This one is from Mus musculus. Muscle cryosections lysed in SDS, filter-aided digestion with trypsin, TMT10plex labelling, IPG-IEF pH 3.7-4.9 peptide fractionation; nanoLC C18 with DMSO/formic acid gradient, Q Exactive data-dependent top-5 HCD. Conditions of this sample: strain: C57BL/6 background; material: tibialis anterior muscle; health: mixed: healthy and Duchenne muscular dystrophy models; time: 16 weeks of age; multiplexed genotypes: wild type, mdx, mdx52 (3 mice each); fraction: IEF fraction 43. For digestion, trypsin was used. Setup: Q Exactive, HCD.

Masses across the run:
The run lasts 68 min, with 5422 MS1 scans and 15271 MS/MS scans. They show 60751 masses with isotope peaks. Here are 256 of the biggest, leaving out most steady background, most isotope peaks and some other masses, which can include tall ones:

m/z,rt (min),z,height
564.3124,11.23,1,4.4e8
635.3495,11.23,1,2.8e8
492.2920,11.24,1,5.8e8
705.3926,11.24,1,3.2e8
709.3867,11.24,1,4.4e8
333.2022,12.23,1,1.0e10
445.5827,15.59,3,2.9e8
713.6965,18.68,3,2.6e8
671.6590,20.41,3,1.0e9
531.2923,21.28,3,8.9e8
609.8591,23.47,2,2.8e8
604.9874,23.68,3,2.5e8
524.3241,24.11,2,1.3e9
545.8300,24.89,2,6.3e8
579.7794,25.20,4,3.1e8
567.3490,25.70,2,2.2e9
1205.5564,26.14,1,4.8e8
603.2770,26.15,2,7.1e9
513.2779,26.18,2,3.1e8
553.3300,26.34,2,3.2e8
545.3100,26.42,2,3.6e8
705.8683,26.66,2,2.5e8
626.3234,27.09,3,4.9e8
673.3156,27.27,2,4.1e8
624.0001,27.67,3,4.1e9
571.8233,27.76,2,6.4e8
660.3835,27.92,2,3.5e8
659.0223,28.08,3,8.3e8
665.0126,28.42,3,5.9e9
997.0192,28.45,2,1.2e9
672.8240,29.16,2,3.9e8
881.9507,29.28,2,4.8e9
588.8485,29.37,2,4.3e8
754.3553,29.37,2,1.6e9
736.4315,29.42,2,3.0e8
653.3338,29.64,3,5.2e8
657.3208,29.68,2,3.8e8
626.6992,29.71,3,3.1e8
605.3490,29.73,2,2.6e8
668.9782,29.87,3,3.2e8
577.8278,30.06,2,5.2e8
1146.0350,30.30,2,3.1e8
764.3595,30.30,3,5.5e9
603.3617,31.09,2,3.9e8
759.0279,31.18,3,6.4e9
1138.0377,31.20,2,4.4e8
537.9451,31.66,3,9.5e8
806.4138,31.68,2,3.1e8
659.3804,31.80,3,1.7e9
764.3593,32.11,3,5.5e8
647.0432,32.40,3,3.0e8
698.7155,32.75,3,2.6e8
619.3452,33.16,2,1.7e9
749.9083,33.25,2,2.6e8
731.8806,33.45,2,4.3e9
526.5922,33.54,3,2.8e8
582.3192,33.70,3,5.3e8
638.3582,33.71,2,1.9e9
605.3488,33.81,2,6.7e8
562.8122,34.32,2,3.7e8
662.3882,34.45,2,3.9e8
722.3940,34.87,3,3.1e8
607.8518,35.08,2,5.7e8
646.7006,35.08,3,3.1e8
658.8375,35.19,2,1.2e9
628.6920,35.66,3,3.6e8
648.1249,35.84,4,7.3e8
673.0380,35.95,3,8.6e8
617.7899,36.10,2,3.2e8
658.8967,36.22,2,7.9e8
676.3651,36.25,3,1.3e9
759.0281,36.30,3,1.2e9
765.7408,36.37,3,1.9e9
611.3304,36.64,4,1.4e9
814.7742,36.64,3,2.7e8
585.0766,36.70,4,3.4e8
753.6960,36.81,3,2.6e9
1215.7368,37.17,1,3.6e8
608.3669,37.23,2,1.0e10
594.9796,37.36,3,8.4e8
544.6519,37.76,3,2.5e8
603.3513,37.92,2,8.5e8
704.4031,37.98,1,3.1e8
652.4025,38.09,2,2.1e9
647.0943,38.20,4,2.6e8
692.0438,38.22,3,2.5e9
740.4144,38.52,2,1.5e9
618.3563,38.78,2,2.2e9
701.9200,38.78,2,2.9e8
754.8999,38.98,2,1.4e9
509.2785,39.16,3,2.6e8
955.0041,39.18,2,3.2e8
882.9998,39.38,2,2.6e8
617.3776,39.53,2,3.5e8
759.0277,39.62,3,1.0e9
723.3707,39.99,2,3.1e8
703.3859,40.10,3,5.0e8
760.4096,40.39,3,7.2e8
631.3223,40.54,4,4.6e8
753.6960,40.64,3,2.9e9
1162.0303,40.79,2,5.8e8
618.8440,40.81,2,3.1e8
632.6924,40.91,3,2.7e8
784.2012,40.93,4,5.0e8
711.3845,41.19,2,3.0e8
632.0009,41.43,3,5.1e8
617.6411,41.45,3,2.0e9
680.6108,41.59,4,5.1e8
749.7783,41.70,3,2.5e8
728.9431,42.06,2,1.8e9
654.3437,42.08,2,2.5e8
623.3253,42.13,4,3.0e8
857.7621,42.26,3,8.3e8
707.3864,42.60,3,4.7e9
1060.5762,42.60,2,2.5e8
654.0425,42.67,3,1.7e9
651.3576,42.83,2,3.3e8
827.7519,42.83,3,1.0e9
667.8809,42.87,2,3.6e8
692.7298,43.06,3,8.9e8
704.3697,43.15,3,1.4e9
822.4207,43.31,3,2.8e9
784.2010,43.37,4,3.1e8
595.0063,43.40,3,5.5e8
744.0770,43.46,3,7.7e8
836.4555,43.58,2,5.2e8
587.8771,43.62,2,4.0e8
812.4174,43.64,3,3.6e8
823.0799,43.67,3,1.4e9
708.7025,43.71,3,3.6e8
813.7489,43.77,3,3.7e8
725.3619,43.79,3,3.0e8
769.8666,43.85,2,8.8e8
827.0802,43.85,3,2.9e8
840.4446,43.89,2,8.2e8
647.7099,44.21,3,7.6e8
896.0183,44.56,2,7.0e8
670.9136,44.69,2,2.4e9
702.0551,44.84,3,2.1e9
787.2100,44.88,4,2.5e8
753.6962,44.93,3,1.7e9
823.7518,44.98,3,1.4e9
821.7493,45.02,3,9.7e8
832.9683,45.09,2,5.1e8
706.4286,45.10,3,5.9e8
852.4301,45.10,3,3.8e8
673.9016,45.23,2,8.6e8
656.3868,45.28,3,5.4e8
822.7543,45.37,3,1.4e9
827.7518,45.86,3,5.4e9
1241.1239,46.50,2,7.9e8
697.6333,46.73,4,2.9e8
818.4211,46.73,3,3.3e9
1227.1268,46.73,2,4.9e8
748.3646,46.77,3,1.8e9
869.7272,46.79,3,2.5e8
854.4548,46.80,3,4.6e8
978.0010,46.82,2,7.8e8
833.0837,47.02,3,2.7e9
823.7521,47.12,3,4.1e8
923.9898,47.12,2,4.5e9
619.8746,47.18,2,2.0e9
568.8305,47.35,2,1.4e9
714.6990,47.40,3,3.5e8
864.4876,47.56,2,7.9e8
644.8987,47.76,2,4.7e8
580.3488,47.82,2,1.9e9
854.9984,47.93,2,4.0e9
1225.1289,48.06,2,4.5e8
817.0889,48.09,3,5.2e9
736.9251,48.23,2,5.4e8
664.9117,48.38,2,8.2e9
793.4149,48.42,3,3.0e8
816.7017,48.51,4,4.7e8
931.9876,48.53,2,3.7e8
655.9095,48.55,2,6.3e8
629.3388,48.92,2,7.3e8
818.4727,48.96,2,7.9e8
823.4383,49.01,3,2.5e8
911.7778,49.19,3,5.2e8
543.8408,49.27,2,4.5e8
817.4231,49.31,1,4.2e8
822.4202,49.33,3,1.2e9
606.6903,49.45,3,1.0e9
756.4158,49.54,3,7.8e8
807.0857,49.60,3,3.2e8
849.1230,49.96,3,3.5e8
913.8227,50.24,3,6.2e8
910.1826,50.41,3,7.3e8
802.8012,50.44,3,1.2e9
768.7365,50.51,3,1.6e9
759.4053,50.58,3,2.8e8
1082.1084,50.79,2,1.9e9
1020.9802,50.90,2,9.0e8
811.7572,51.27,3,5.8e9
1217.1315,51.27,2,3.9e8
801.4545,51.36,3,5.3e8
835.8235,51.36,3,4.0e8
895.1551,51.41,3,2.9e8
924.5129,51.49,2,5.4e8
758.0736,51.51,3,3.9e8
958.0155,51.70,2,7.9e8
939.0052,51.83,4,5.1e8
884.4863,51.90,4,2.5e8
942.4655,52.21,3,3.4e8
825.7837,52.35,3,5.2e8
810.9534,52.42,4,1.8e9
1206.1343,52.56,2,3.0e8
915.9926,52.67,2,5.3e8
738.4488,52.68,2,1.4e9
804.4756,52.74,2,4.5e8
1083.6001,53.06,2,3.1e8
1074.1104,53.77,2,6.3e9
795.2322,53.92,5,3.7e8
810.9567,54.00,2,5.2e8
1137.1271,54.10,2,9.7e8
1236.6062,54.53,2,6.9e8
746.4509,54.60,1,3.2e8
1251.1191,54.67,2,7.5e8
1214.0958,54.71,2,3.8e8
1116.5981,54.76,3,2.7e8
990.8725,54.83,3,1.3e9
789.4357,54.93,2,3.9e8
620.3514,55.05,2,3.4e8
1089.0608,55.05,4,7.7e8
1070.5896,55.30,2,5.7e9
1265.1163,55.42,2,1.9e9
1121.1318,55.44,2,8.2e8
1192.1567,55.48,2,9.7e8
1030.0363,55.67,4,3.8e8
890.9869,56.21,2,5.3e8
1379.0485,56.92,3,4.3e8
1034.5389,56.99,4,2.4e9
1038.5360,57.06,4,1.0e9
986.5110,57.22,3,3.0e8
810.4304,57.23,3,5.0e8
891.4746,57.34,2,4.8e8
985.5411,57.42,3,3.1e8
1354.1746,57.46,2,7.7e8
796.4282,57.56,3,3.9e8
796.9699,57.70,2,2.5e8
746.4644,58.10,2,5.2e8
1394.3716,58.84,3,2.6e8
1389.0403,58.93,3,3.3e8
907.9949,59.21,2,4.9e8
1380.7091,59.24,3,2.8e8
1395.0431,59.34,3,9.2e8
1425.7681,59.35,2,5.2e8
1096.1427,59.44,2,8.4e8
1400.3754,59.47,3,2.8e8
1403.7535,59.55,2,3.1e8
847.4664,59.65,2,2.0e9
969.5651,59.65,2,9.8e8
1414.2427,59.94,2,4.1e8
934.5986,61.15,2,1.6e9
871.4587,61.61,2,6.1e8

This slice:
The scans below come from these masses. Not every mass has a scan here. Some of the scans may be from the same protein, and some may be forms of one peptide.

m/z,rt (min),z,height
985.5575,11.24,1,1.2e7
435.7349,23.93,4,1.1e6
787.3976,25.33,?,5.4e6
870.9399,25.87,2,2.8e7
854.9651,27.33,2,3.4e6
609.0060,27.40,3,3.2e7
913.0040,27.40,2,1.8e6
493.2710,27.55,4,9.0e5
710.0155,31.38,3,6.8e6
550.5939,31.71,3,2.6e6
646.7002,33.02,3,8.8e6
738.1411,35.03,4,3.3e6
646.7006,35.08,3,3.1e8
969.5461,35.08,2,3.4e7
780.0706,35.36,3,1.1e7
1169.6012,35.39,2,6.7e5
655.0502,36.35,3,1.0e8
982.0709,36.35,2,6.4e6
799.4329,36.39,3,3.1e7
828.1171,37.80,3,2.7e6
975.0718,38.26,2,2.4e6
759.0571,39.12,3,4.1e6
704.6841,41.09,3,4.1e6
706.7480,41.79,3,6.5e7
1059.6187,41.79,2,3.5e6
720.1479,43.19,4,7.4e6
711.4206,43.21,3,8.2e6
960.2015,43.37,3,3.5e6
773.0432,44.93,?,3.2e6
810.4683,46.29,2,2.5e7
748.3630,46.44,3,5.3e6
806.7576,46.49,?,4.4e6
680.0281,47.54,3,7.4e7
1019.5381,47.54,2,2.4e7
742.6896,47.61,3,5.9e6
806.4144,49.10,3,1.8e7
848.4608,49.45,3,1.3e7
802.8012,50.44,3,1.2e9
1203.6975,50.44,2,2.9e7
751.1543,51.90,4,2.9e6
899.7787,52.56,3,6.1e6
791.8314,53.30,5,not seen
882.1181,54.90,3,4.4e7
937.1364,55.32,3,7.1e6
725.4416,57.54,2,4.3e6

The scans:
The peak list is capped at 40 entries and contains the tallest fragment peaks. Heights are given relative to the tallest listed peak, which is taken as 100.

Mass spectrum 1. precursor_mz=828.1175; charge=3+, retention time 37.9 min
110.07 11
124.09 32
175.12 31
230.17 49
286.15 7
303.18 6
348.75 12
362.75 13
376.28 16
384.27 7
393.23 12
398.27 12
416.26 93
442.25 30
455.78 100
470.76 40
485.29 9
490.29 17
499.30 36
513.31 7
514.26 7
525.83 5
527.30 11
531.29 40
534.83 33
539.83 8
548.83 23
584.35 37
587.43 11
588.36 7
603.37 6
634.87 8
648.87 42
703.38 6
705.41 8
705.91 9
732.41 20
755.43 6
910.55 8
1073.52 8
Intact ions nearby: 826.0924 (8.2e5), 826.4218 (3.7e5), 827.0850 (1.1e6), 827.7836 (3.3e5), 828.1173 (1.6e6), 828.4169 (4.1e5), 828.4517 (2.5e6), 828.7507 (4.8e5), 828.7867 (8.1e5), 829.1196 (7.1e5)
Identified fragments:
175.12,y1
303.18,y2
416.26,y3
531.29,y4
1073.52,y9
587.43,b1
362.75,b2++
398.27,b3++
910.55,b4
455.78,b4++
499.30,b5++
548.83,b6++
584.35,b7++
648.87,b8++
705.41,b9++
286.15,y2-NH3
514.26,y4-NH3
490.29,b5-H2O++
539.83,b6-H2O++
110.07,immonium H
230.17,intact tag
705.91,b9++ isotope
Rank 1: [TMT6plex]-K[TMT6plex]HADSVAELGEQIDN[Deamidated]LQR
Conf.: 99%

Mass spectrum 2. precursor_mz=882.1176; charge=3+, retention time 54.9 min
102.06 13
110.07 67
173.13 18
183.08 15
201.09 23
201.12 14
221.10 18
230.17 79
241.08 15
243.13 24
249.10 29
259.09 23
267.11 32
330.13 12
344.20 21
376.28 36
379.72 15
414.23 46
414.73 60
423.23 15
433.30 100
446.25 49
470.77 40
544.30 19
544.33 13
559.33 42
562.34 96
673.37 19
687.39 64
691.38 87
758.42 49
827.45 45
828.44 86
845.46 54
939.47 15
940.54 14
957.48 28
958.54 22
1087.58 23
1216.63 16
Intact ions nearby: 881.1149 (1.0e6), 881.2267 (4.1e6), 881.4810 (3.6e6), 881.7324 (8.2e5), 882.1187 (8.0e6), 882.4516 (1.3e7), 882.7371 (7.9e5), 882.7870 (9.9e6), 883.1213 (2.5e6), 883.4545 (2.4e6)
Identified fragments:
376.28,y1
433.30,y2
562.34,y3
691.38,y4
828.44,y5
414.73,y5++
957.48,y6
446.25,b2
559.33,b3
687.39,b4
758.42,b5
845.46,b6
958.54,b7
1087.58,b8
1216.63,b9
544.33,y3-H2O
673.37,y4-H2O
939.47,y6-H2O
827.45,b6-H2O
173.13,internal SL-CO
183.08,internal EA-H2O
201.09,internal EA
201.12,internal SL
241.08,internal EE-H2O
243.13,internal EL
249.10,internal EH-H2O
259.09,internal EE
267.11,internal EH
330.13,internal EEA
102.06,immonium E
110.07,immonium H
230.17,intact tag
Rank 1: [TMT6plex]-SELQASLEEAEASLEHEEGK[TMT6plex]
Conf.: 99%

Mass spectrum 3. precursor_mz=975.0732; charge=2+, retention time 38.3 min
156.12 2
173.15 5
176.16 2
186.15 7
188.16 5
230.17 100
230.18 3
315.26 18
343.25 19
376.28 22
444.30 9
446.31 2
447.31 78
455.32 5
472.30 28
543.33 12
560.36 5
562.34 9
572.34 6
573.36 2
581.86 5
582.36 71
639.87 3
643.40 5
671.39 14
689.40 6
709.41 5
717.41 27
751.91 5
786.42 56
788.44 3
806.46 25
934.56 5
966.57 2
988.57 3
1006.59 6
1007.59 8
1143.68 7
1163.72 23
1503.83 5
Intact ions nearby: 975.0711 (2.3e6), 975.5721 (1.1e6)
Identified fragments:
376.28,y1
447.31,y2
562.34,y3
709.41,y4
806.46,y5
1163.72,y6
582.36,y6++
639.87,y7++
343.25,b1
472.30,b2
543.33,b3
671.39,b4
786.42,b5
1143.68,b6
572.34,b6++
751.91,b9++
573.36,y6-H2O++
315.26,a1
444.30,a2
643.40,a4
966.57,parent-NH3++
455.32,internal K[TMT6plex]P
717.41,internal N[Deamidated]K[TMT6plex]PF
230.17,intact tag
Rank 1: [TMT6plex]-IEAQN[Deamidated]K[TMT6plex]PFDAK[TMT6plex]
Conf.: 99%

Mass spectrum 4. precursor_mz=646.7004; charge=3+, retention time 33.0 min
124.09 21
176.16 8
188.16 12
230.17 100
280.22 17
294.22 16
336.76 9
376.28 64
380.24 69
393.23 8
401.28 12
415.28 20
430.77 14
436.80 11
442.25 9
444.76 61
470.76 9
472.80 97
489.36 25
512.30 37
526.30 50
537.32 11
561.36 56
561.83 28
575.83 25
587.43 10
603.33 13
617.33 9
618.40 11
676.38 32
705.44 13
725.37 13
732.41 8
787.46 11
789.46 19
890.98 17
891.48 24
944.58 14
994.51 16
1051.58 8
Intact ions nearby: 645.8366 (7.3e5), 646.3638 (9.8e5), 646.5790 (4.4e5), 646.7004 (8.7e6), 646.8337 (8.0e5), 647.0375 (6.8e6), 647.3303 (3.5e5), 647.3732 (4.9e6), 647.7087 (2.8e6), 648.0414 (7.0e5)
Identified fragments:
376.28,y1
489.36,y2
618.40,y3
705.44,y4
994.51,y6
587.43,b1
294.22,b1++
415.28,b3++
944.58,b4
472.80,b4++
537.32,b5++
617.33,b6++
725.37,b8++
230.17,intact tag
Rank 1: [TMT6plex]-K[TMT6plex]LEDEC[Carbamidomethyl]SELK[TMT6plex]
Conf.: 99%

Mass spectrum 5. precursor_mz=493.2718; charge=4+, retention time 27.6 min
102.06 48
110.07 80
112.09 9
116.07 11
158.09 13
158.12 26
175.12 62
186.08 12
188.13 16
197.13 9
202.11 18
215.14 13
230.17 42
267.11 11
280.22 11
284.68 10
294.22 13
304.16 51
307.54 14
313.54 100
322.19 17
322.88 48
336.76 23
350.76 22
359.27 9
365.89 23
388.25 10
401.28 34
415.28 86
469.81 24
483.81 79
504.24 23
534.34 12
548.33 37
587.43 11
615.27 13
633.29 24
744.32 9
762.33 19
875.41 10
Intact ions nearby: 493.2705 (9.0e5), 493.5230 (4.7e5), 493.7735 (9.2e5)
Identified fragments:
175.12,y1
304.16,y2
504.24,y4
633.29,y5
762.33,y6
875.41,y7
587.43,b1
294.22,b1++
350.76,b2++
415.28,b3++
483.81,b4++
322.88,b4+++
548.33,b5++
365.89,b5+++
158.09,y1-NH3
615.27,y5-H2O
744.32,y6-H2O
267.11,internal Q[Deamidated]H
102.06,immonium E
110.07,immonium H
112.09,immonium R-NH3
230.17,intact tag
Rank 1: [TMT6plex]-K[TMT6plex]IQ[Deamidated]HELEEAEER
Conf.: 50%
Alternative assignments: [TMT6plex]-K[TMT6plex]LQ[Deamidated]HELEEAEER 50%

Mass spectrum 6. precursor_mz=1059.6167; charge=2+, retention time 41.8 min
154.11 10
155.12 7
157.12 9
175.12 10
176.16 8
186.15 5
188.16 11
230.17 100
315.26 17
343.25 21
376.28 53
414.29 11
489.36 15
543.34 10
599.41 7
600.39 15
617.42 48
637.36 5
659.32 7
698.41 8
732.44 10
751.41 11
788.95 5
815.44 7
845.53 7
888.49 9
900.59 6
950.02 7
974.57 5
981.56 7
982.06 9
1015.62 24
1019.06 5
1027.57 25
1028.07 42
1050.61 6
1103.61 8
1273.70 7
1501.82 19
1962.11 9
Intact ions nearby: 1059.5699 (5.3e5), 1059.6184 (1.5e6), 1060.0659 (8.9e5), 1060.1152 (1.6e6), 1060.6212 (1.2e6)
Identified fragments:
376.28,y1
489.36,y2
617.42,y3
732.44,y4
845.53,y5
974.57,y6
1103.61,y7
888.49,y11++
343.25,b1
414.29,b2
543.34,b3
900.59,b4
1015.62,b5
1273.70,b7
637.36,b7++
1501.82,b9
751.41,b9++
815.44,b10++
599.41,y3-H2O
600.39,y3-NH3
315.26,a1
1050.61,parent-H2O++
230.17,intact tag
Rank 1: [TMT6plex]-IAEK[TMT6plex]DEEIDQLK[TMT6plex]
Conf.: 99%

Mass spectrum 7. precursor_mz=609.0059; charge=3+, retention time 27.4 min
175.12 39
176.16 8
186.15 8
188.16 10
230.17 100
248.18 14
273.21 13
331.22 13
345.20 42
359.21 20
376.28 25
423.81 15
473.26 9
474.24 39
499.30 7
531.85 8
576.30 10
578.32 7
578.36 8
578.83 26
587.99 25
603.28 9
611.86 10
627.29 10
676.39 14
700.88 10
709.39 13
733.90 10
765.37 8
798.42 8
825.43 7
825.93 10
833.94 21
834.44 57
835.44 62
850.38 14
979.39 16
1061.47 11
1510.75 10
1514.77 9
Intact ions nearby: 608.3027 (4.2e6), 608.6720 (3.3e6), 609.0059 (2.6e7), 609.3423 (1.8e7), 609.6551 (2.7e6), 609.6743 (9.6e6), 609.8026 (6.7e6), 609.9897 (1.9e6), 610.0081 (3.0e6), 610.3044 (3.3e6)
Identified fragments:
376.28,y1
423.81,y3++
531.85,y5++
611.86,y6++
676.39,y7++
733.90,y8++
359.21,b1
474.24,b2
603.28,b3
979.39,b6
331.22,a1
230.17,intact tag
Rank 1: [TMT6plex]-EDEC[Carbamidomethyl]SELK[TMT6plex]K[TMT6plex]
Conf.: 99%

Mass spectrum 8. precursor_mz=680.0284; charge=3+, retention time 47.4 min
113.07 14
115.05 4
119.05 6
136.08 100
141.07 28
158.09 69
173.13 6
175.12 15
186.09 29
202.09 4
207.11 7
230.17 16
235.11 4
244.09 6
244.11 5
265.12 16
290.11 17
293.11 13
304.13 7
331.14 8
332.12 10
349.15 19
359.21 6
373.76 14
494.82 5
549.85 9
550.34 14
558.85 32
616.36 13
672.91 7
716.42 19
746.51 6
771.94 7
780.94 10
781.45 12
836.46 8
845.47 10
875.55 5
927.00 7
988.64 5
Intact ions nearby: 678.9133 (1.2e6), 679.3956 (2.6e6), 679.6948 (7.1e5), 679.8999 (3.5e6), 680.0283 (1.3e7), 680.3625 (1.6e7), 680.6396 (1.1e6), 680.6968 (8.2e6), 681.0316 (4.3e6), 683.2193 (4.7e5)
Identified fragments:
175.12,y1
746.51,y4
373.76,y4++
875.55,y5
988.64,y6
494.82,y6++
558.85,y7++
616.36,y8++
672.91,y9++
716.42,y10++
780.94,y11++
845.47,y12++
927.00,y13++
186.09,b2
349.15,b3
549.85,y7-H2O++
550.34,y7-NH3++
771.94,y11-H2O++
836.46,y12-H2O++
331.14,b3-H2O
332.12,b3-NH3
158.09,a2
207.11,internal AY-CO
235.11,internal AY
244.09,internal DQ
265.12,internal YE-CO
293.11,internal YE
136.08,immonium Y
230.17,intact tag
781.45,y11++ isotope
Rank 1: NAYEESLDQLETLK[TMT6plex]R
Conf.: 99%

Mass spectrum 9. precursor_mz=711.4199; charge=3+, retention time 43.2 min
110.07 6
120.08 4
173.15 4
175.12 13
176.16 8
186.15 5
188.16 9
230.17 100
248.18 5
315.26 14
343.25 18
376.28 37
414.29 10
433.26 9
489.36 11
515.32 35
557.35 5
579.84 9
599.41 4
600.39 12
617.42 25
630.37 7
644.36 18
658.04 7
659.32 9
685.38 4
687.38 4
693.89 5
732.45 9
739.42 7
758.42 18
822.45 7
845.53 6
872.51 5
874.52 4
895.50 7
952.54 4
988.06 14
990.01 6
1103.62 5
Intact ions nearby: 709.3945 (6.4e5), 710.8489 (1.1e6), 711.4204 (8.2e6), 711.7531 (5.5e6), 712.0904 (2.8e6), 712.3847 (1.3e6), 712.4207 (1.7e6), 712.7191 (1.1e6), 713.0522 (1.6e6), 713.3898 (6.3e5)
Against scan 6, the neutral mass is about 14.02 Da heavier. Shared peaks include that scan's b1, b2, y1, y2, y3, y4, y5 and y7. Shifted by that mass, divided by the ion's charge: that scan's b3 to 557.35, b7++ to 644.36, b9++ to 758.42, b10++ to 822.45, y11++ to 895.50.
Identified fragments:
376.28,y1
489.36,y2
617.42,y3
732.45,y4
845.53,y5
1103.62,y7
895.50,y11++
343.25,b1
414.29,b2
557.35,b3
515.32,b5++
579.84,b6++
644.36,b7++
758.42,b9++
822.45,b10++
599.41,y3-H2O
600.39,y3-NH3
315.26,a1
687.38,internal AE[Methyl]K[TMT6plex]D
230.17,intact tag
Rank 1: [TMT6plex]-IAE[Methyl]K[TMT6plex]DEEIDQLK[TMT6plex]
Conf.: 90%

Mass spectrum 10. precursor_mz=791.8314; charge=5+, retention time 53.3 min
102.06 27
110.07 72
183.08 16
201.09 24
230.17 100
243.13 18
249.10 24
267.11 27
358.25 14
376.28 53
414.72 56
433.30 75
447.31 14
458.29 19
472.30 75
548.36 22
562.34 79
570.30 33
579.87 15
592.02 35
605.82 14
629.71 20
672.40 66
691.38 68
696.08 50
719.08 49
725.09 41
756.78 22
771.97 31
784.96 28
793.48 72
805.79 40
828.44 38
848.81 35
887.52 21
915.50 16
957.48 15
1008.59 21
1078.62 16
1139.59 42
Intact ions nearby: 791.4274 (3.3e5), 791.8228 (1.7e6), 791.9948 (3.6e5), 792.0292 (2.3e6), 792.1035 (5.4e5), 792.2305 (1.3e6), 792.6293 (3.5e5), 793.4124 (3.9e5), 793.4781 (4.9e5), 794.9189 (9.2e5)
Identified fragments: no ion series assigned
Rank 1: no reliable match

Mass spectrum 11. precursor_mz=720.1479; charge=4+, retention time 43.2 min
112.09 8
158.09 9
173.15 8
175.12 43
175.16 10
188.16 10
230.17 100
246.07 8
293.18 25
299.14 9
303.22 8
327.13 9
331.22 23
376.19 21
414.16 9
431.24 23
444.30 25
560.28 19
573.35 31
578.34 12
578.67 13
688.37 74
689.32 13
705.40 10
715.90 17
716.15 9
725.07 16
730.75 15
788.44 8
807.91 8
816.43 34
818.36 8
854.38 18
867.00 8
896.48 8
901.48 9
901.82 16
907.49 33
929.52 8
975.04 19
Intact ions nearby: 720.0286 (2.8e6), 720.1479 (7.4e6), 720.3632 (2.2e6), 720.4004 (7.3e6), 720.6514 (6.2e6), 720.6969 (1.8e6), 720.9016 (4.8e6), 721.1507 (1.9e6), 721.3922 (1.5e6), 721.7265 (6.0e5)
Identified fragments:
175.12,y1
431.24,y3
560.28,y4
689.32,y5
818.36,y6
867.00,y10++
578.34,y10+++
975.04,y12++
730.75,y14+++
331.22,b1
444.30,b2
573.35,b3
688.37,b4
816.43,b5
929.52,b6
158.09,y1-NH3
303.22,a1
788.44,a5
715.90,parent-NH3++++
112.09,immonium R-NH3
230.17,intact tag
578.67,y10+++ isotope
716.15,parent-NH3++++ isotope
Rank 1: [TMT6plex]-TLEDQLSEVK[TMT6plex]TK[TMT6plex]EEEQQR
Conf.: 99%

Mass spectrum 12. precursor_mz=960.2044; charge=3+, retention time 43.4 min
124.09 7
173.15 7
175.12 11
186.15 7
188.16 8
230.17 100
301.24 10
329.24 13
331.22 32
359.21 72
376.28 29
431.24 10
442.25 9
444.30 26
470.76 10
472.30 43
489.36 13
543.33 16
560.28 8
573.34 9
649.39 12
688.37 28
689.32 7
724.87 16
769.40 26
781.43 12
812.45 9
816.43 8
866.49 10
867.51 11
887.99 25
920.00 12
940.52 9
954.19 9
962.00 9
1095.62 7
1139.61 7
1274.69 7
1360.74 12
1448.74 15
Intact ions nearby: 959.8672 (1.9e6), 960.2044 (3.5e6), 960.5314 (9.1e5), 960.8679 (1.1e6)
Identified fragments:
175.12,y1
431.24,y3
560.28,y4
689.32,y5
1095.62,y14++
331.22,b1
444.30,b2
573.34,b3
688.37,b4
816.43,b5
954.19,parent-NH3+++
230.17,intact tag
Rank 1: [TMT6plex]-TLEDQLSEVK[TMT6plex]TK[TMT6plex]EEEQQR as its M+1 isotope
Conf.: 50%
Alternative assignments: [TMT6plex]-TLEDQVSELK[TMT6plex]TK[TMT6plex]EEEQQR as its M+1 isotope 50%

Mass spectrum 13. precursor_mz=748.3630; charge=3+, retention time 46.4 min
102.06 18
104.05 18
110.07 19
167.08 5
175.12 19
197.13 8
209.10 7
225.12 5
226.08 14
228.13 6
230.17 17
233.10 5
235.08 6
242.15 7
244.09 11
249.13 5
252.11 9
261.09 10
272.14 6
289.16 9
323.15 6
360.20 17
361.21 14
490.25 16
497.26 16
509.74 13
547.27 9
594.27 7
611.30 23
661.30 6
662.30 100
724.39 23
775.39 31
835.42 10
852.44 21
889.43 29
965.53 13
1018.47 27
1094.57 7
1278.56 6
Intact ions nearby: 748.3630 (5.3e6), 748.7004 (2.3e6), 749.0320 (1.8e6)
Identified fragments:
175.12,y1
289.16,y2
360.20,y3
497.26,y4
249.13,y4++
611.30,y5
724.39,y6
852.44,y7
965.53,y8
1094.57,y9
361.21,b1
490.25,b2
547.27,b3
662.30,b4
775.39,b5
889.43,b6
1018.47,b7
1278.56,b9
272.14,y2-NH3
594.27,y5-NH3
835.42,y7-NH3
209.10,internal HA
226.08,internal NE-H2O
228.13,internal LN
233.10,internal EM-CO
242.15,internal IQ
244.09,internal NE
252.11,internal NH
261.09,internal EM
323.15,internal NHA
102.06,immonium E
104.05,immonium M
110.07,immonium H
230.17,intact tag
Rank 1: [TMT6plex]-MEGDLNEMEIQLNHANR
Conf.: 99%

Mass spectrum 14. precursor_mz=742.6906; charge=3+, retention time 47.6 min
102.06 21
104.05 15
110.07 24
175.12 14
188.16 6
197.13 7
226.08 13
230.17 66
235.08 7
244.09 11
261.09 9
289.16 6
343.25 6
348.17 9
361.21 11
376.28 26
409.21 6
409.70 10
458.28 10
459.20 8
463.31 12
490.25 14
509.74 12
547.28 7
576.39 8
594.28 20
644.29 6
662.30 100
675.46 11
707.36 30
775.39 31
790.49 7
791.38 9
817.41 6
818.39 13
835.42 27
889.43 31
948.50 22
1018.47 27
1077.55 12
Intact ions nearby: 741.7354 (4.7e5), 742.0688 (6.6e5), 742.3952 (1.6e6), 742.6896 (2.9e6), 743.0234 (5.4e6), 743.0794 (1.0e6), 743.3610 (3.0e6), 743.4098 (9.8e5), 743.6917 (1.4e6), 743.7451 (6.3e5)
Compared with scan 13, the neutral mass is about 17.02 Da lighter. The peaks in common include that scan's b2, b3, b4, b5, b6, b7, y1 and y2. Moved by the same mass: that scan's y5 to 594.28, y6 to 707.36, y7 to 835.42, y8 to 948.50, y9 to 1077.55.
Identified fragments:
175.12,y1
289.16,y2
594.28,y5
707.36,y6
835.42,y7
948.50,y8
1077.55,y9
361.21,b1
490.25,b2
547.28,b3
662.30,b4
775.39,b5
889.43,b6
1018.47,b7
818.39,y7-NH3
409.70,y7-NH3++
644.29,b4-H2O
226.08,internal NE-H2O
235.08,internal N[Ammonia-loss]H
244.09,internal NE
261.09,internal EM
348.17,internal LN[Ammonia-loss]H
102.06,immonium E
104.05,immonium M
110.07,immonium H
230.17,intact tag
Rank 1: [TMT6plex]-MEGDLNEMEIQLN[Ammonia-loss]HANR
Conf.: 65%

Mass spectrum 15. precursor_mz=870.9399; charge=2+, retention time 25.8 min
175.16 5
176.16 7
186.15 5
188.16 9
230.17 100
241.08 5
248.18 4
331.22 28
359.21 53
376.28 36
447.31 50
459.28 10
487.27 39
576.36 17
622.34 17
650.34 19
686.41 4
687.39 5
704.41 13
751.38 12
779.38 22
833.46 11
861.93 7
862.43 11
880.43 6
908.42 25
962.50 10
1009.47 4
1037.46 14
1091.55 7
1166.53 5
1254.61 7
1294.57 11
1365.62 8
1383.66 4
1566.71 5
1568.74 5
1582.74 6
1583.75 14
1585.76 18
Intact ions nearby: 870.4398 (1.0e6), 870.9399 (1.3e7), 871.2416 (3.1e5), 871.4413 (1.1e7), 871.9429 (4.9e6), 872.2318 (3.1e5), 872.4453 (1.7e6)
Identified fragments:
376.28,y1
447.31,y2
576.36,y3
704.41,y4
833.46,y5
962.50,y6
1091.55,y7
1254.61,y8
359.21,b1
487.27,b2
650.34,b3
779.38,b4
908.42,b5
1037.46,b6
1294.57,b8
686.41,y4-H2O
687.39,y4-NH3
331.22,a1
459.28,a2
622.34,a3
751.38,a4
880.43,a5
1009.47,a6
861.93,parent-H2O++
862.43,parent-NH3++
230.17,intact tag
Rank 1: [TMT6plex]-EQYEEEQEAK[TMT6plex]
Conf.: 99%

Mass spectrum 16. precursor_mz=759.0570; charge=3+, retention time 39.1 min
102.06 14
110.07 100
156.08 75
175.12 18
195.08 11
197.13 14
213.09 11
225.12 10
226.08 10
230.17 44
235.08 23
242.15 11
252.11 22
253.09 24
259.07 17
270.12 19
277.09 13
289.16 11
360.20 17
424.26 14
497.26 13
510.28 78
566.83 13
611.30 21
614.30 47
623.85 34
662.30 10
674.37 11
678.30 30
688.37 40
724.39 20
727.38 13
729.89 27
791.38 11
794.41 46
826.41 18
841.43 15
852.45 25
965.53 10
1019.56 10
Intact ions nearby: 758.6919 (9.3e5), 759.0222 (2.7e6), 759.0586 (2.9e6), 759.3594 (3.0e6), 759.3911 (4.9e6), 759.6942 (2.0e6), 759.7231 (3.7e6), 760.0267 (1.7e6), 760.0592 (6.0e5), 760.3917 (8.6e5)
Identified fragments:
156.08,y1
270.12,y2
424.26,b3++
1019.56,b5
510.28,b5++
566.83,b6++
623.85,b7++
688.37,b8++
826.41,b10++
252.11,y2-H2O
253.09,y2-NH3
242.15,internal IQ
259.07,internal EM[Oxidation]-H2O
277.09,internal EM[Oxidation]
102.06,immonium E
110.07,immonium H
230.17,intact tag
Rank 1: [TMT6plex]-K[TMT6plex]MEGDLNEM[Oxidation]EIQLNH
Conf.: 99%

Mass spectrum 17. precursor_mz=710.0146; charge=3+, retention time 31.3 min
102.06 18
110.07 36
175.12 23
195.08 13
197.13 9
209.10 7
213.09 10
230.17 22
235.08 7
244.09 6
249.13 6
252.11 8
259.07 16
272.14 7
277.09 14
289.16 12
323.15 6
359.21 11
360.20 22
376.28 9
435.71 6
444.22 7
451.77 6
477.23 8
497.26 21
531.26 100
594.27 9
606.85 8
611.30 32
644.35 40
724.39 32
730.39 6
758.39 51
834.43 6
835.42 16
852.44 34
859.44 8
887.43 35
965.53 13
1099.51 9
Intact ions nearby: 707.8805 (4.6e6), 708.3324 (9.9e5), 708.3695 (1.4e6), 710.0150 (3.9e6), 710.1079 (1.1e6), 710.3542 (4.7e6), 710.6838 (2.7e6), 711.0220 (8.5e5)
Compared with scan 13, the neutral mass is about 115.05 Da lighter. The peaks in common include that scan's y2, y3, y4, y4++, y5, y6, y7 and y8.
Identified fragments:
175.12,y1
289.16,y2
360.20,y3
497.26,y4
249.13,y4++
611.30,y5
724.39,y6
852.44,y7
965.53,y8
359.21,b1
531.26,b3
644.35,b4
758.39,b5
887.43,b6
272.14,y2-NH3
594.27,y5-NH3
835.42,y7-NH3
1099.51,b8-CH4SO
730.39,a5
859.44,a6
209.10,internal HA
244.09,internal NE
252.11,internal NH
259.07,internal EM[Oxidation]-H2O
277.09,internal EM[Oxidation]
323.15,internal NHA
102.06,immonium E
110.07,immonium H
230.17,intact tag
Rank 1: [TMT6plex]-EGDLNEM[Oxidation]EIQLNHANR
Conf.: 99%

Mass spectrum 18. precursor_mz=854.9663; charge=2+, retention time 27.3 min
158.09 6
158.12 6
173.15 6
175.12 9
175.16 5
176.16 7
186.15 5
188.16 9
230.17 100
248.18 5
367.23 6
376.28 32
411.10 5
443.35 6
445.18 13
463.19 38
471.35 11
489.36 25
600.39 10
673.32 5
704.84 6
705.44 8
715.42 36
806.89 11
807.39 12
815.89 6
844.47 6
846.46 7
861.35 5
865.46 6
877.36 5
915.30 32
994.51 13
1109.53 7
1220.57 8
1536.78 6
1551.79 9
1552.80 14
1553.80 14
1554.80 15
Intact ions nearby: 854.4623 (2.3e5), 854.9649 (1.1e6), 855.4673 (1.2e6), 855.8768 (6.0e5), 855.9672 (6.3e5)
Relative to scan 4, the neutral mass is about 229.16 Da lighter. Recurring here: scan 4's y1, y2, y4 and y6. Shifted by that mass: that scan's b4 to 715.42.
Identified fragments:
376.28,y1
489.36,y2
705.44,y4
865.46,y5
994.51,y6
1109.53,y7
471.35,b2
600.39,b3
715.42,b4
844.47,b5
1220.57,b8
443.35,a2
846.46,parent-NH3++
230.17,intact tag
Rank 1: K[TMT6plex]LEDEC[Carbamidomethyl]SELK[TMT6plex]
Conf.: 70%
Alternative assignments: [TMT6plex]-KLEDEC[Carbamidomethyl]SELK[TMT6plex] 25%

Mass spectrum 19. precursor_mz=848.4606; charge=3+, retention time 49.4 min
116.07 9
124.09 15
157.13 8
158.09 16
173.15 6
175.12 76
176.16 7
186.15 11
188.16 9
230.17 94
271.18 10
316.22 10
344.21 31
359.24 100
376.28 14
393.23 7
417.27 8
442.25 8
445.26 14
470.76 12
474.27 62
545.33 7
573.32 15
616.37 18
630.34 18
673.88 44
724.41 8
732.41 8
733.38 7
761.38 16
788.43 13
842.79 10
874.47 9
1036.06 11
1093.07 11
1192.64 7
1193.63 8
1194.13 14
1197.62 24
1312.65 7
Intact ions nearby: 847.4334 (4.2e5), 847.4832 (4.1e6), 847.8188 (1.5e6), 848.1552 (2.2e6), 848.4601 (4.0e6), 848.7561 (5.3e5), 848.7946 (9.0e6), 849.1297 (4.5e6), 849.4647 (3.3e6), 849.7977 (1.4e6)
Identified fragments:
175.12,y1
359.24,y3
474.27,y4
1197.62,y10
1312.65,y11
344.21,b1
445.26,b2
573.32,b3
630.34,b4
761.38,b5
874.47,b6
616.37,b7++
673.88,b8++
724.41,b9++
788.43,b10++
1093.07,b15++
158.09,y1-NH3
271.18,y2-NH3
316.22,a1
417.27,a2
545.33,a3
842.79,parent-NH3+++
230.17,intact tag
Rank 1: [TMT6plex]-NTQGMLK[TMT6plex]DTQLH[Oxidation]LDDALR
Conf.: 99%

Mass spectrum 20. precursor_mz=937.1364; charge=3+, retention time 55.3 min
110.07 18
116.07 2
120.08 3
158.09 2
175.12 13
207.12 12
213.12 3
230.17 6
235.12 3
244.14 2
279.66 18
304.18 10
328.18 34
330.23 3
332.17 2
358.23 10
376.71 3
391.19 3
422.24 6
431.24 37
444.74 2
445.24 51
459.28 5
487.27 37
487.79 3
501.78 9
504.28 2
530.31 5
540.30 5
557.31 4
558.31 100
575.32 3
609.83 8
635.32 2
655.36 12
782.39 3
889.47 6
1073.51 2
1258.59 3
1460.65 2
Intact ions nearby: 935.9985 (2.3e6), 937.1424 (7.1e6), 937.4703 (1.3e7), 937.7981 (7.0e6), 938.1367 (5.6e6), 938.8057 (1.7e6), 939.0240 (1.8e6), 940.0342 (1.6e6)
Identified fragments:
175.12,y1
391.19,y3
504.28,y4
635.32,y5
782.39,y6
1073.51,y8
1258.59,y10
1460.65,y12
358.23,b1
487.27,b2
558.31,b3
655.36,b4
889.47,b6
445.24,b6++
501.78,b7++
575.32,b8++
158.09,y1-NH3
540.30,b3-H2O
609.83,b9-H2O++
330.23,a1
459.28,a2
530.31,a3
207.12,internal PH-CO
235.12,internal PH
332.17,internal PPH
110.07,immonium H
120.08,immonium F
230.17,intact tag
Rank 1: [TMT6plex]-QEAPPHIFSISDNAYQFMLTDR
Conf.: 99%

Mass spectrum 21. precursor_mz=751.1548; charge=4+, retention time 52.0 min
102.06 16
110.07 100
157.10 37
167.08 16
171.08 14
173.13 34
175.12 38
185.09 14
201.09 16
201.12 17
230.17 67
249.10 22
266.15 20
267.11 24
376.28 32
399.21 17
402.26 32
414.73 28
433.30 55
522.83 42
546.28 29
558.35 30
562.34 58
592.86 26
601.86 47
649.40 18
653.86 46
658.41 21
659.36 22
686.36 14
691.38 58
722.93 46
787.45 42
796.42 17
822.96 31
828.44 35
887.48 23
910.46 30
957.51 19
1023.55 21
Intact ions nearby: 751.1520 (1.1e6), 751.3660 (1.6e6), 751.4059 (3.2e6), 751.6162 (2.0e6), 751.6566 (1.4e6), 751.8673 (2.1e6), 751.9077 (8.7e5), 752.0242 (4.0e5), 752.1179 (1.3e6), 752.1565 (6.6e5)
Against scan 2, the neutral mass is about 357.26 Da heavier. Recurring here: scan 2's y1, y2, y3, y4, y5 and y5++.
Identified fragments:
376.28,y1
433.30,y2
562.34,y3
691.38,y4
828.44,y5
414.73,y5++
402.26,b3++
522.83,b5++
558.35,b6++
601.86,b7++
658.41,b8++
722.93,b9++
787.45,b10++
822.96,b11++
887.48,b12++
592.86,b7-H2O++
649.40,b8-H2O++
957.51,b14-H2O++
173.13,internal SL-CO
201.09,internal EA
201.12,internal SL
249.10,internal EH-H2O
267.11,internal EH
102.06,immonium E
110.07,immonium H
230.17,intact tag
Rank 1: [TMT6plex]-K[TMT6plex]SELQASLEEAEASLEHEEGK[TMT6plex]
Conf.: 99%

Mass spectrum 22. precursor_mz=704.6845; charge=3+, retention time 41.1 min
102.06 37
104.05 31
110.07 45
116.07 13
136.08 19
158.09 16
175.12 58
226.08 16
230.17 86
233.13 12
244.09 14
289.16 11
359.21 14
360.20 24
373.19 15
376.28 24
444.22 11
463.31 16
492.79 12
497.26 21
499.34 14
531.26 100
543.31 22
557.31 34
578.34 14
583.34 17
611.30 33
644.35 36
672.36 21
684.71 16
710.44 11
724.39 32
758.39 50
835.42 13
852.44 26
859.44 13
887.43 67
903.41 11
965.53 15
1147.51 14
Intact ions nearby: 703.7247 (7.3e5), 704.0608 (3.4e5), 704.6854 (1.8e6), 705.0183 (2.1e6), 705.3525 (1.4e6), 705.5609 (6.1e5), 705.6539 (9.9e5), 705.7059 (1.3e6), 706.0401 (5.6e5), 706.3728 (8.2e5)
Compared with scan 17, the neutral mass is about 15.99 Da lighter. Recurring here: that scan's y1, y2, y3, y4, y5, y6, y7 and y8.
Identified fragments:
175.12,y1
289.16,y2
360.20,y3
497.26,y4
611.30,y5
724.39,y6
852.44,y7
965.53,y8
359.21,b1
531.26,b3
644.35,b4
758.39,b5
887.43,b6
1147.51,b8
158.09,y1-NH3
835.42,y7-NH3
859.44,a6
226.08,internal NE-H2O
244.09,internal NE
102.06,immonium E
104.05,immonium M
110.07,immonium H
230.17,intact tag
Rank 1: [TMT6plex]-EGDLNEMEIQLNHANR
Conf.: 99%

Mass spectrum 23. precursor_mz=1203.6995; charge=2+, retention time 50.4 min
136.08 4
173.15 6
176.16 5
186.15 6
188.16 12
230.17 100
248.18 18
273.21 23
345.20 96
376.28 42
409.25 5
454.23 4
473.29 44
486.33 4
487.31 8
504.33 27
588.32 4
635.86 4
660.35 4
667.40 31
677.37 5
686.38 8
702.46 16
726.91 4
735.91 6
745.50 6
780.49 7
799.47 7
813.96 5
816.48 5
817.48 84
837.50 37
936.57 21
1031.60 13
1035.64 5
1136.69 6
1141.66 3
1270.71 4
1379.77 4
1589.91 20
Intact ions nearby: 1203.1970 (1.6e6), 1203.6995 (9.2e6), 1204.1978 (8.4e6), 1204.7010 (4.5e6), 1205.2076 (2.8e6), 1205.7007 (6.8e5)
Identified fragments:
376.28,y1
504.33,y2
667.40,y3
780.49,y4
837.50,y5
936.57,y6
1035.64,y7
1136.69,y8
1379.77,y10
1589.91,y12
1031.60,y14++
345.20,b1
702.46,b2
817.48,b3
1141.66,b6
1270.71,b7
635.86,b7++
686.38,b8++
735.91,b9++
813.96,b11++
486.33,y2-H2O
487.31,y2-NH3
799.47,b3-H2O
677.37,b8-H2O++
726.91,b9-H2O++
454.23,internal PLNE
473.29,internal K[TMT6plex]D
136.08,immonium Y
230.17,intact tag
Rank 1: [TMT6plex]-N[Deamidated]K[TMT6plex]DPLNETVVGLYQK[TMT6plex]
Conf.: 99%

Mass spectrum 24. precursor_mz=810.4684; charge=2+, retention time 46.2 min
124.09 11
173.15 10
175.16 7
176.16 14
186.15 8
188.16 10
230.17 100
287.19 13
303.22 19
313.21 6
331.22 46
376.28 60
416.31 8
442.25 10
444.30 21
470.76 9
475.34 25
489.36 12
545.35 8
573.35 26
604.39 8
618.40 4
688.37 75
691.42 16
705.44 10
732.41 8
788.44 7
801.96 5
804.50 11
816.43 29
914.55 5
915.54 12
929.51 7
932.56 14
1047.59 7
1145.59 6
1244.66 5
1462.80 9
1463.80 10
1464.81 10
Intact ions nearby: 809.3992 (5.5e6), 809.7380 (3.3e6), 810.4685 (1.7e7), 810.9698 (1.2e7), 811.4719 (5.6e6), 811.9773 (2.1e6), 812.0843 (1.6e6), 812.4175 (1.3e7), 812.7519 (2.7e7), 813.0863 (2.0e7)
Against scan 11, this peptide measures about 1257.64 Da lighter. Recurring here: that scan's b1, b2, b3, b4, b5 and b6.
Identified fragments:
376.28,y1
475.34,y2
604.39,y3
691.42,y4
804.50,y5
932.56,y6
1047.59,y7
331.22,b1
444.30,b2
573.35,b3
688.37,b4
816.43,b5
929.51,b6
1145.59,b8
1244.66,b9
914.55,y6-H2O
915.54,y6-NH3
303.22,a1
416.31,a2
545.35,a3
788.44,a5
801.96,parent-NH3++
230.17,intact tag
Rank 1: [TMT6plex]-TLEDQLSEVK[TMT6plex]
Conf.: 99%

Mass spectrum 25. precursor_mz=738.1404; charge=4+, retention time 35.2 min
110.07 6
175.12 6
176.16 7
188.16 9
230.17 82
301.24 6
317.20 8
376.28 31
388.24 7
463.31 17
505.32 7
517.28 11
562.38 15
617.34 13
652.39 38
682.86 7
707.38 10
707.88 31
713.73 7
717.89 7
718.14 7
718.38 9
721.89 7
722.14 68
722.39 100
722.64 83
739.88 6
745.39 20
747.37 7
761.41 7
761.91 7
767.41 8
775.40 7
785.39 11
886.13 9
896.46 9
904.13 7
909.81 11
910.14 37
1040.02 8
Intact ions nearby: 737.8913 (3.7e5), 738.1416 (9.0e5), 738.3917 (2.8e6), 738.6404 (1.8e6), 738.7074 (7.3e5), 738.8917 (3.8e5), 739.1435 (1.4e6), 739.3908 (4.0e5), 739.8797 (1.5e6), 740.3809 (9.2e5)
Identified fragments:
376.28,y1
505.32,y2
652.39,y3
767.41,y4
896.46,y5
317.20,b1
388.24,b2
517.28,b3
747.37,b5
617.34,b7++
682.86,b8++
718.38,b9++
775.40,b10++
722.14,parent-CH4SO++++
230.17,intact tag
722.39,parent-CH4SO++++ isotope
722.64,parent-CH4SO++++ 2nd isotope
Rank 1: [TMT6plex]-SAETEK[TMT6plex]EMANM[Oxidation]K[TMT6plex]EDFEK[TMT6plex]
Conf.: 98%

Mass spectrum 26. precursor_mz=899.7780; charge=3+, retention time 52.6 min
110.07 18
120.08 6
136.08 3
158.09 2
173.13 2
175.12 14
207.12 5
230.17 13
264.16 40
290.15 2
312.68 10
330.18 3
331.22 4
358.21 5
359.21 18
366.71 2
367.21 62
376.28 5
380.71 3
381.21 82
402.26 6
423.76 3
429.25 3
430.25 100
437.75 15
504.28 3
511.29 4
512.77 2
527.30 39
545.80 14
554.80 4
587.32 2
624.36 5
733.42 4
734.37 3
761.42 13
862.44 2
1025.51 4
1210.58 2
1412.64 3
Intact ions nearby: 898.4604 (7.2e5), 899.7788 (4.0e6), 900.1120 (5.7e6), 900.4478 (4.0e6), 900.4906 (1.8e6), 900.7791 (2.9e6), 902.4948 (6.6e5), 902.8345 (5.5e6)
Identified fragments:
175.12,y1
290.15,y2
504.28,y4
359.21,b1
430.25,b2
527.30,b3
624.36,b4
761.42,b5
381.21,b5++
437.75,b6++
511.29,b7++
554.80,b8++
158.09,y1-NH3
587.32,y5-CH4SO
862.44,y7-CH4SO
1025.51,y8-CH4SO
1210.58,y10-CH4SO
1412.64,y12-CH4SO
545.80,b8-H2O++
331.22,a1
402.26,a2
733.42,a5
110.07,immonium H
120.08,immonium F
136.08,immonium Y
230.17,intact tag
Rank 1: [TMT6plex]-EAPPHIFSISDNAYQFM[Oxidation]LTDR
Conf.: 99%

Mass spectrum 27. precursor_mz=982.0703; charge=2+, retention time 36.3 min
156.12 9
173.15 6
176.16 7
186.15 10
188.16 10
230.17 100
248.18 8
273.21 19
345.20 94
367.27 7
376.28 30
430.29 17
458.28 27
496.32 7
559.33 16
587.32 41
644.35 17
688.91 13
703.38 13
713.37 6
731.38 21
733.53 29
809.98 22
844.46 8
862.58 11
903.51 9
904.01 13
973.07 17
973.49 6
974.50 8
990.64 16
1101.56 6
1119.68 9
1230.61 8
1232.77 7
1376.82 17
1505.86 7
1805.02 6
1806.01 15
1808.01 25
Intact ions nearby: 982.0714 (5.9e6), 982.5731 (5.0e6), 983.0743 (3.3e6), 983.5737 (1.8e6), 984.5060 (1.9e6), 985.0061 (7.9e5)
Identified fragments:
376.28,y1
733.53,y2
862.58,y3
990.64,y4
1119.68,y5
1232.77,y6
1376.82,y8
688.91,y8++
1505.86,y9
809.98,y10++
345.20,b1
458.28,b2
587.32,b3
644.35,b4
731.38,b5
844.46,b6
1101.56,b8
1230.61,b9
713.37,b5-H2O
430.29,a2
559.33,a3
703.38,a5
973.07,parent-H2O++
230.17,intact tag
Rank 1: [TMT6plex]-DLEGSLEQEK[TMT6plex]K[TMT6plex]
Conf.: 99%

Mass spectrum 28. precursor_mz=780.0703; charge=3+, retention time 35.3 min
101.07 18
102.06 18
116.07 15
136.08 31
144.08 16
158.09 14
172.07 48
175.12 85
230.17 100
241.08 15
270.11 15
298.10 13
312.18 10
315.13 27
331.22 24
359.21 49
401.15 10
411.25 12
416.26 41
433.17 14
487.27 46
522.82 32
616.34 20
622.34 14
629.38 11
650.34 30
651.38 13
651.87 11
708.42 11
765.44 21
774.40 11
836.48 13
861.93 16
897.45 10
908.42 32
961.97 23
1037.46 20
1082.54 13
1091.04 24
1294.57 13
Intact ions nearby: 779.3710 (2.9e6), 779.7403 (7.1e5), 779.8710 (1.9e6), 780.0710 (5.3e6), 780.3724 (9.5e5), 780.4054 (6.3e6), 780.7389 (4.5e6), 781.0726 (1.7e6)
Relative to scan 15, this peptide measures about 597.32 Da heavier. Shared peaks include that scan's b1, b2, b3, b5, b6 and b8.
Identified fragments:
175.12,y1
416.26,y3
616.34,y5
522.82,y7++
651.38,y9++
359.21,b1
487.27,b2
650.34,b3
908.42,b5
1037.46,b6
1294.57,b8
861.93,b10++
897.45,b11++
961.97,b12++
1082.54,b14++
158.09,y1-NH3
331.22,a1
622.34,a3
774.40,parent-NH3+++
629.38,internal EAK[TMT6plex]A
101.07,immonium Q
102.06,immonium E
136.08,immonium Y
230.17,intact tag
Rank 1: [TMT6plex]-EQYEEEQEAK[TMT6plex]AELQR
Conf.: 99%

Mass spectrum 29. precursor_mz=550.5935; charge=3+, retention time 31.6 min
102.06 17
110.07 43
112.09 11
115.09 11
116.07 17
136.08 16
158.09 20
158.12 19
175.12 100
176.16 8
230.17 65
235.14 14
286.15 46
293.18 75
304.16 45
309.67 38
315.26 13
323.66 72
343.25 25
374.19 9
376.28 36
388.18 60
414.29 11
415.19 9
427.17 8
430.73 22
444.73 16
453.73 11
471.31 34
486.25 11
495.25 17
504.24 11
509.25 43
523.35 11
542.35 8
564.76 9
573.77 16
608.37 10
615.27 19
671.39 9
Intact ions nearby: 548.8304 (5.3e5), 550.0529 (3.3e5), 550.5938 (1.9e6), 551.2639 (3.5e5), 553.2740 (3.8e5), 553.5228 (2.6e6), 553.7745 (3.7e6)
Identified fragments: no ion series assigned
Rank 1: no peptide assigned

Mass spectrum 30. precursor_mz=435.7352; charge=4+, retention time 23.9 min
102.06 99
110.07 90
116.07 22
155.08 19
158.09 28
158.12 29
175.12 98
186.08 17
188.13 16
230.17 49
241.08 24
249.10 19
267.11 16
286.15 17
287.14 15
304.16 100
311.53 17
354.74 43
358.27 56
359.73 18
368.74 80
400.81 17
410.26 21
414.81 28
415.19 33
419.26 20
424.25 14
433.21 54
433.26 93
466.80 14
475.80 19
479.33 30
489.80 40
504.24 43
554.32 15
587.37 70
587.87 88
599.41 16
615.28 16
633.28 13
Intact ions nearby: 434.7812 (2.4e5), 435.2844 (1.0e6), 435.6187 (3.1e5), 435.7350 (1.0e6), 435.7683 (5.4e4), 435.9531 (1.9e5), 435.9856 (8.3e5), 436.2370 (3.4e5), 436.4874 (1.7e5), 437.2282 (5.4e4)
Identified fragments:
175.12,y1
304.16,y2
433.21,y3
504.24,y4
633.28,y5
358.27,b1
599.41,b3
368.74,b4++
433.26,b5++
489.80,b6++
554.32,b7++
158.09,y1-NH3
286.15,y2-H2O
287.14,y2-NH3
415.19,y3-H2O
615.28,y5-H2O
359.73,b4-H2O++
424.25,b5-H2O++
249.10,internal HE-H2O
267.11,internal HE
102.06,immonium E
110.07,immonium H
230.17,intact tag
Rank 1: [TMT6plex]-KIQHELEEAEER
Conf.: 75%
Alternative assignments: K[TMT6plex]IQHELEEAEER 10%; K[TMT6plex]LQHELEEAEER 10%

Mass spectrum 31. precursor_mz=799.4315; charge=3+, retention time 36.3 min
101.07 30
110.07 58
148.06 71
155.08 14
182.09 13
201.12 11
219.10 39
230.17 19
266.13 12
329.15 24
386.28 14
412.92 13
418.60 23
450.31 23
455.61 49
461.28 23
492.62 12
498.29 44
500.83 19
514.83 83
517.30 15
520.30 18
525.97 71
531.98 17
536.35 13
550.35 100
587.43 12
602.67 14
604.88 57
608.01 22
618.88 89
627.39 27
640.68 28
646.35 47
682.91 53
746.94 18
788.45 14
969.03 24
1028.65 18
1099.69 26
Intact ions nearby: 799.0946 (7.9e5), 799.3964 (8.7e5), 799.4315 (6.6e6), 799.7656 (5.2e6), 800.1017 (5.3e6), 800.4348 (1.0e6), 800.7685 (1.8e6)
Identified fragments:
148.06,y1
219.10,y2
587.43,b1
386.28,b3++
450.31,b4++
1028.65,b5
514.83,b5++
1099.69,b6
550.35,b6++
618.88,b7++
682.91,b8++
746.94,b9++
969.03,b13++
329.15,y3-H2O
788.45,b10-H2O++
266.13,internal HQ
101.07,immonium Q
110.07,immonium H
230.17,intact tag
Rank 1: [TMT6plex]-K[TMT6plex]ALQEAHQQTLDDLQAE
Conf.: 99%

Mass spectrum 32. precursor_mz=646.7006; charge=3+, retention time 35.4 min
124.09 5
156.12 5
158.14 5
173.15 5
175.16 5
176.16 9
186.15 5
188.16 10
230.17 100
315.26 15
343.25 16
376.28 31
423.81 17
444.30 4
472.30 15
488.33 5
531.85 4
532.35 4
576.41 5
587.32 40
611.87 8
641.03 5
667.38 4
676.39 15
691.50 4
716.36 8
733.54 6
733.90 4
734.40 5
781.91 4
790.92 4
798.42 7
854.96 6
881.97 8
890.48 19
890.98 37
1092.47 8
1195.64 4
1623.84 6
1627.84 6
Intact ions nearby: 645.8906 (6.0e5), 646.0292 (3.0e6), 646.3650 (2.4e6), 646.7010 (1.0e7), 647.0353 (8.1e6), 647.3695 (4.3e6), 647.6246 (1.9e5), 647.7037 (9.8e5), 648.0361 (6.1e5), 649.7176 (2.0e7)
Compared with scan 7, the neutral mass is about 113.08 Da heavier. Shared peaks include that scan's y1, y3++, y5++, y6++, y7++ and y8++. Shifted by that mass: scan 7's b1 to 472.30 (b2 here), b2 to 587.32 (b3 here), b3 to 716.36 (b4 here), b6 to 1092.47 (b7 here).
Identified fragments:
376.28,y1
733.54,y2
423.81,y3++
488.33,y4++
531.85,y5++
611.87,y6++
676.39,y7++
733.90,y8++
798.42,y9++
343.25,b1
472.30,b2
587.32,b3
716.36,b4
1092.47,b7
781.91,b9++
667.38,y7-H2O++
315.26,a1
444.30,a2
230.17,intact tag
532.35,y5++ isotope
734.40,y8++ isotope
Rank 1: [TMT6plex]-LEDEC[Carbamidomethyl]SELK[TMT6plex]K[TMT6plex]
Conf.: 99%

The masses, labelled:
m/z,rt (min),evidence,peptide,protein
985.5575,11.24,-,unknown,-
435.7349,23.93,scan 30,[TMT6plex]-KIQHELEEAEER (site uncertain),Myh4 (or a close relative)
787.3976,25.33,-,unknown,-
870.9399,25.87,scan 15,[TMT6plex]-EQYEEEQEAK[TMT6plex],Myh4 (or a close relative)
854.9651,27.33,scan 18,K[TMT6plex]LEDEC[Carbamidomethyl]SELK[TMT6plex] (site uncertain),Myh4 (or a close relative)
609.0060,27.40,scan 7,[TMT6plex]-EDEC[Carbamidomethyl]SELK[TMT6plex]K[TMT6plex],Myh4 (or a close relative)
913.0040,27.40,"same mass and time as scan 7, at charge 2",[TMT6plex]-EDEC[Carbamidomethyl]SELK[TMT6plex]K[TMT6plex],Myh4 (or a close relative)
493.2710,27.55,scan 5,[TMT6plex]-K[TMT6plex]IQ[Deamidated]HELEEAEER (I or L uncertain),Myh4 (or a close relative)
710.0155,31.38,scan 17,[TMT6plex]-EGDLNEM[Oxidation]EIQLNHANR,Myh4 (or a close relative)
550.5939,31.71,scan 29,unknown,-
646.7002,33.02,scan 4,[TMT6plex]-K[TMT6plex]LEDEC[Carbamidomethyl]SELK[TMT6plex],Myh4 (or a close relative)
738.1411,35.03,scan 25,[TMT6plex]-SAETEK[TMT6plex]EMANM[Oxidation]K[TMT6plex]EDFEK[TMT6plex],Myh4
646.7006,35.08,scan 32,[TMT6plex]-LEDEC[Carbamidomethyl]SELK[TMT6plex]K[TMT6plex],Myh4 (or a close relative)
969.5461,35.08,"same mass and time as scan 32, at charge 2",[TMT6plex]-LEDEC[Carbamidomethyl]SELK[TMT6plex]K[TMT6plex],Myh4 (or a close relative)
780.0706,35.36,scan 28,[TMT6plex]-EQYEEEQEAK[TMT6plex]AELQR,Myh4 (or a close relative)
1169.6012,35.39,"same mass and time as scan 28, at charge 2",[TMT6plex]-EQYEEEQEAK[TMT6plex]AELQR,Myh4 (or a close relative)
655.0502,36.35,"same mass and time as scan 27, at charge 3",[TMT6plex]-DLEGSLEQEK[TMT6plex]K[TMT6plex],Myh4 (or a close relative)
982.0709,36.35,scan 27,[TMT6plex]-DLEGSLEQEK[TMT6plex]K[TMT6plex],Myh4 (or a close relative)
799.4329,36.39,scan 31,[TMT6plex]-K[TMT6plex]ALQEAHQQTLDDLQAE,Myh4 (or a close relative)
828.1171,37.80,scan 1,[TMT6plex]-K[TMT6plex]HADSVAELGEQIDN[Deamidated]LQR,Myh4 (or a close relative)
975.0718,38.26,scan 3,[TMT6plex]-IEAQN[Deamidated]K[TMT6plex]PFDAK[TMT6plex],Myh4 (or a close relative)
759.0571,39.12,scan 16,[TMT6plex]-K[TMT6plex]MEGDLNEM[Oxidation]EIQLNH,Myh4 (or a close relative)
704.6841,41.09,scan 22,[TMT6plex]-EGDLNEMEIQLNHANR,Myh4 (or a close relative)
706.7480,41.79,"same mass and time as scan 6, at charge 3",[TMT6plex]-IAEK[TMT6plex]DEEIDQLK[TMT6plex],Myh4 (or a close relative)
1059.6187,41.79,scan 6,[TMT6plex]-IAEK[TMT6plex]DEEIDQLK[TMT6plex],Myh4 (or a close relative)
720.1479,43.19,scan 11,[TMT6plex]-TLEDQLSEVK[TMT6plex]TK[TMT6plex]EEEQQR,Myh4
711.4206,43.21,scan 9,[TMT6plex]-IAE[Methyl]K[TMT6plex]DEEIDQLK[TMT6plex],Myh4 (or a close relative)
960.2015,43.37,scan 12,[TMT6plex]-TLEDQLSEVK[TMT6plex]TK[TMT6plex]EEEQQR as its M+1 isotope (uncertain),"Myh4, if the peptide is right"
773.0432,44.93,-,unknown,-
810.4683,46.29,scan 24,[TMT6plex]-TLEDQLSEVK[TMT6plex],Myh4
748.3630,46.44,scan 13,[TMT6plex]-MEGDLNEMEIQLNHANR,Myh4 (or a close relative)
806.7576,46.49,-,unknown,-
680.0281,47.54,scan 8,NAYEESLDQLETLK[TMT6plex]R,Myh4 (or a close relative)
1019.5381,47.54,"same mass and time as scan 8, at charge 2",NAYEESLDQLETLK[TMT6plex]R,Myh4 (or a close relative)
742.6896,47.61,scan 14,[TMT6plex]-MEGDLNEMEIQLN[Ammonia-loss]HANR (uncertain),"Myh4 (or a close relative), if the peptide is right"
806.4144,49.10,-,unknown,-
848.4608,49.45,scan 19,[TMT6plex]-NTQGMLK[TMT6plex]DTQLH[Oxidation]LDDALR,Myh4
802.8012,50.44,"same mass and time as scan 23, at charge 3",[TMT6plex]-N[Deamidated]K[TMT6plex]DPLNETVVGLYQK[TMT6plex],Myh4 (or a close relative)
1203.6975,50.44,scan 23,[TMT6plex]-N[Deamidated]K[TMT6plex]DPLNETVVGLYQK[TMT6plex],Myh4 (or a close relative)
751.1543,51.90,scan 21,[TMT6plex]-K[TMT6plex]SELQASLEEAEASLEHEEGK[TMT6plex],Myh4
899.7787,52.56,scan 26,[TMT6plex]-EAPPHIFSISDNAYQFM[Oxidation]LTDR,Myh4 (or a close relative)
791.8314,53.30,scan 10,unknown,-
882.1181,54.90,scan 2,[TMT6plex]-SELQASLEEAEASLEHEEGK[TMT6plex],Myh4
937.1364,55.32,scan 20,[TMT6plex]-QEAPPHIFSISDNAYQFMLTDR,Myh4 (or a close relative)
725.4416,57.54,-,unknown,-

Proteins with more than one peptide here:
- Scans 1, 2, 3, 4, 5, 6, 7, 8, 9, 11, 13, 15, 16, 17, 18, 19, 20, 21, 22, 23, 24, 25, 26, 27, 28, 30, 31 and 32: 24 peptides of Myosin-4 (Myh4, Q5SX39). These scans cover residues 25-35, 149-170, 600-614, 846-862, 946-956, 1001-1017, 1037-1047, 1199-1216, 1255-1272, 1349-1363, 1490-1504, 1541-1561, 1580-1591, 1621-1638, 1649-1666 and 1902-1913 of its 1939 residues. 18 of the peptides could also come from a close relative. Scans 12 and 14 may belong here too.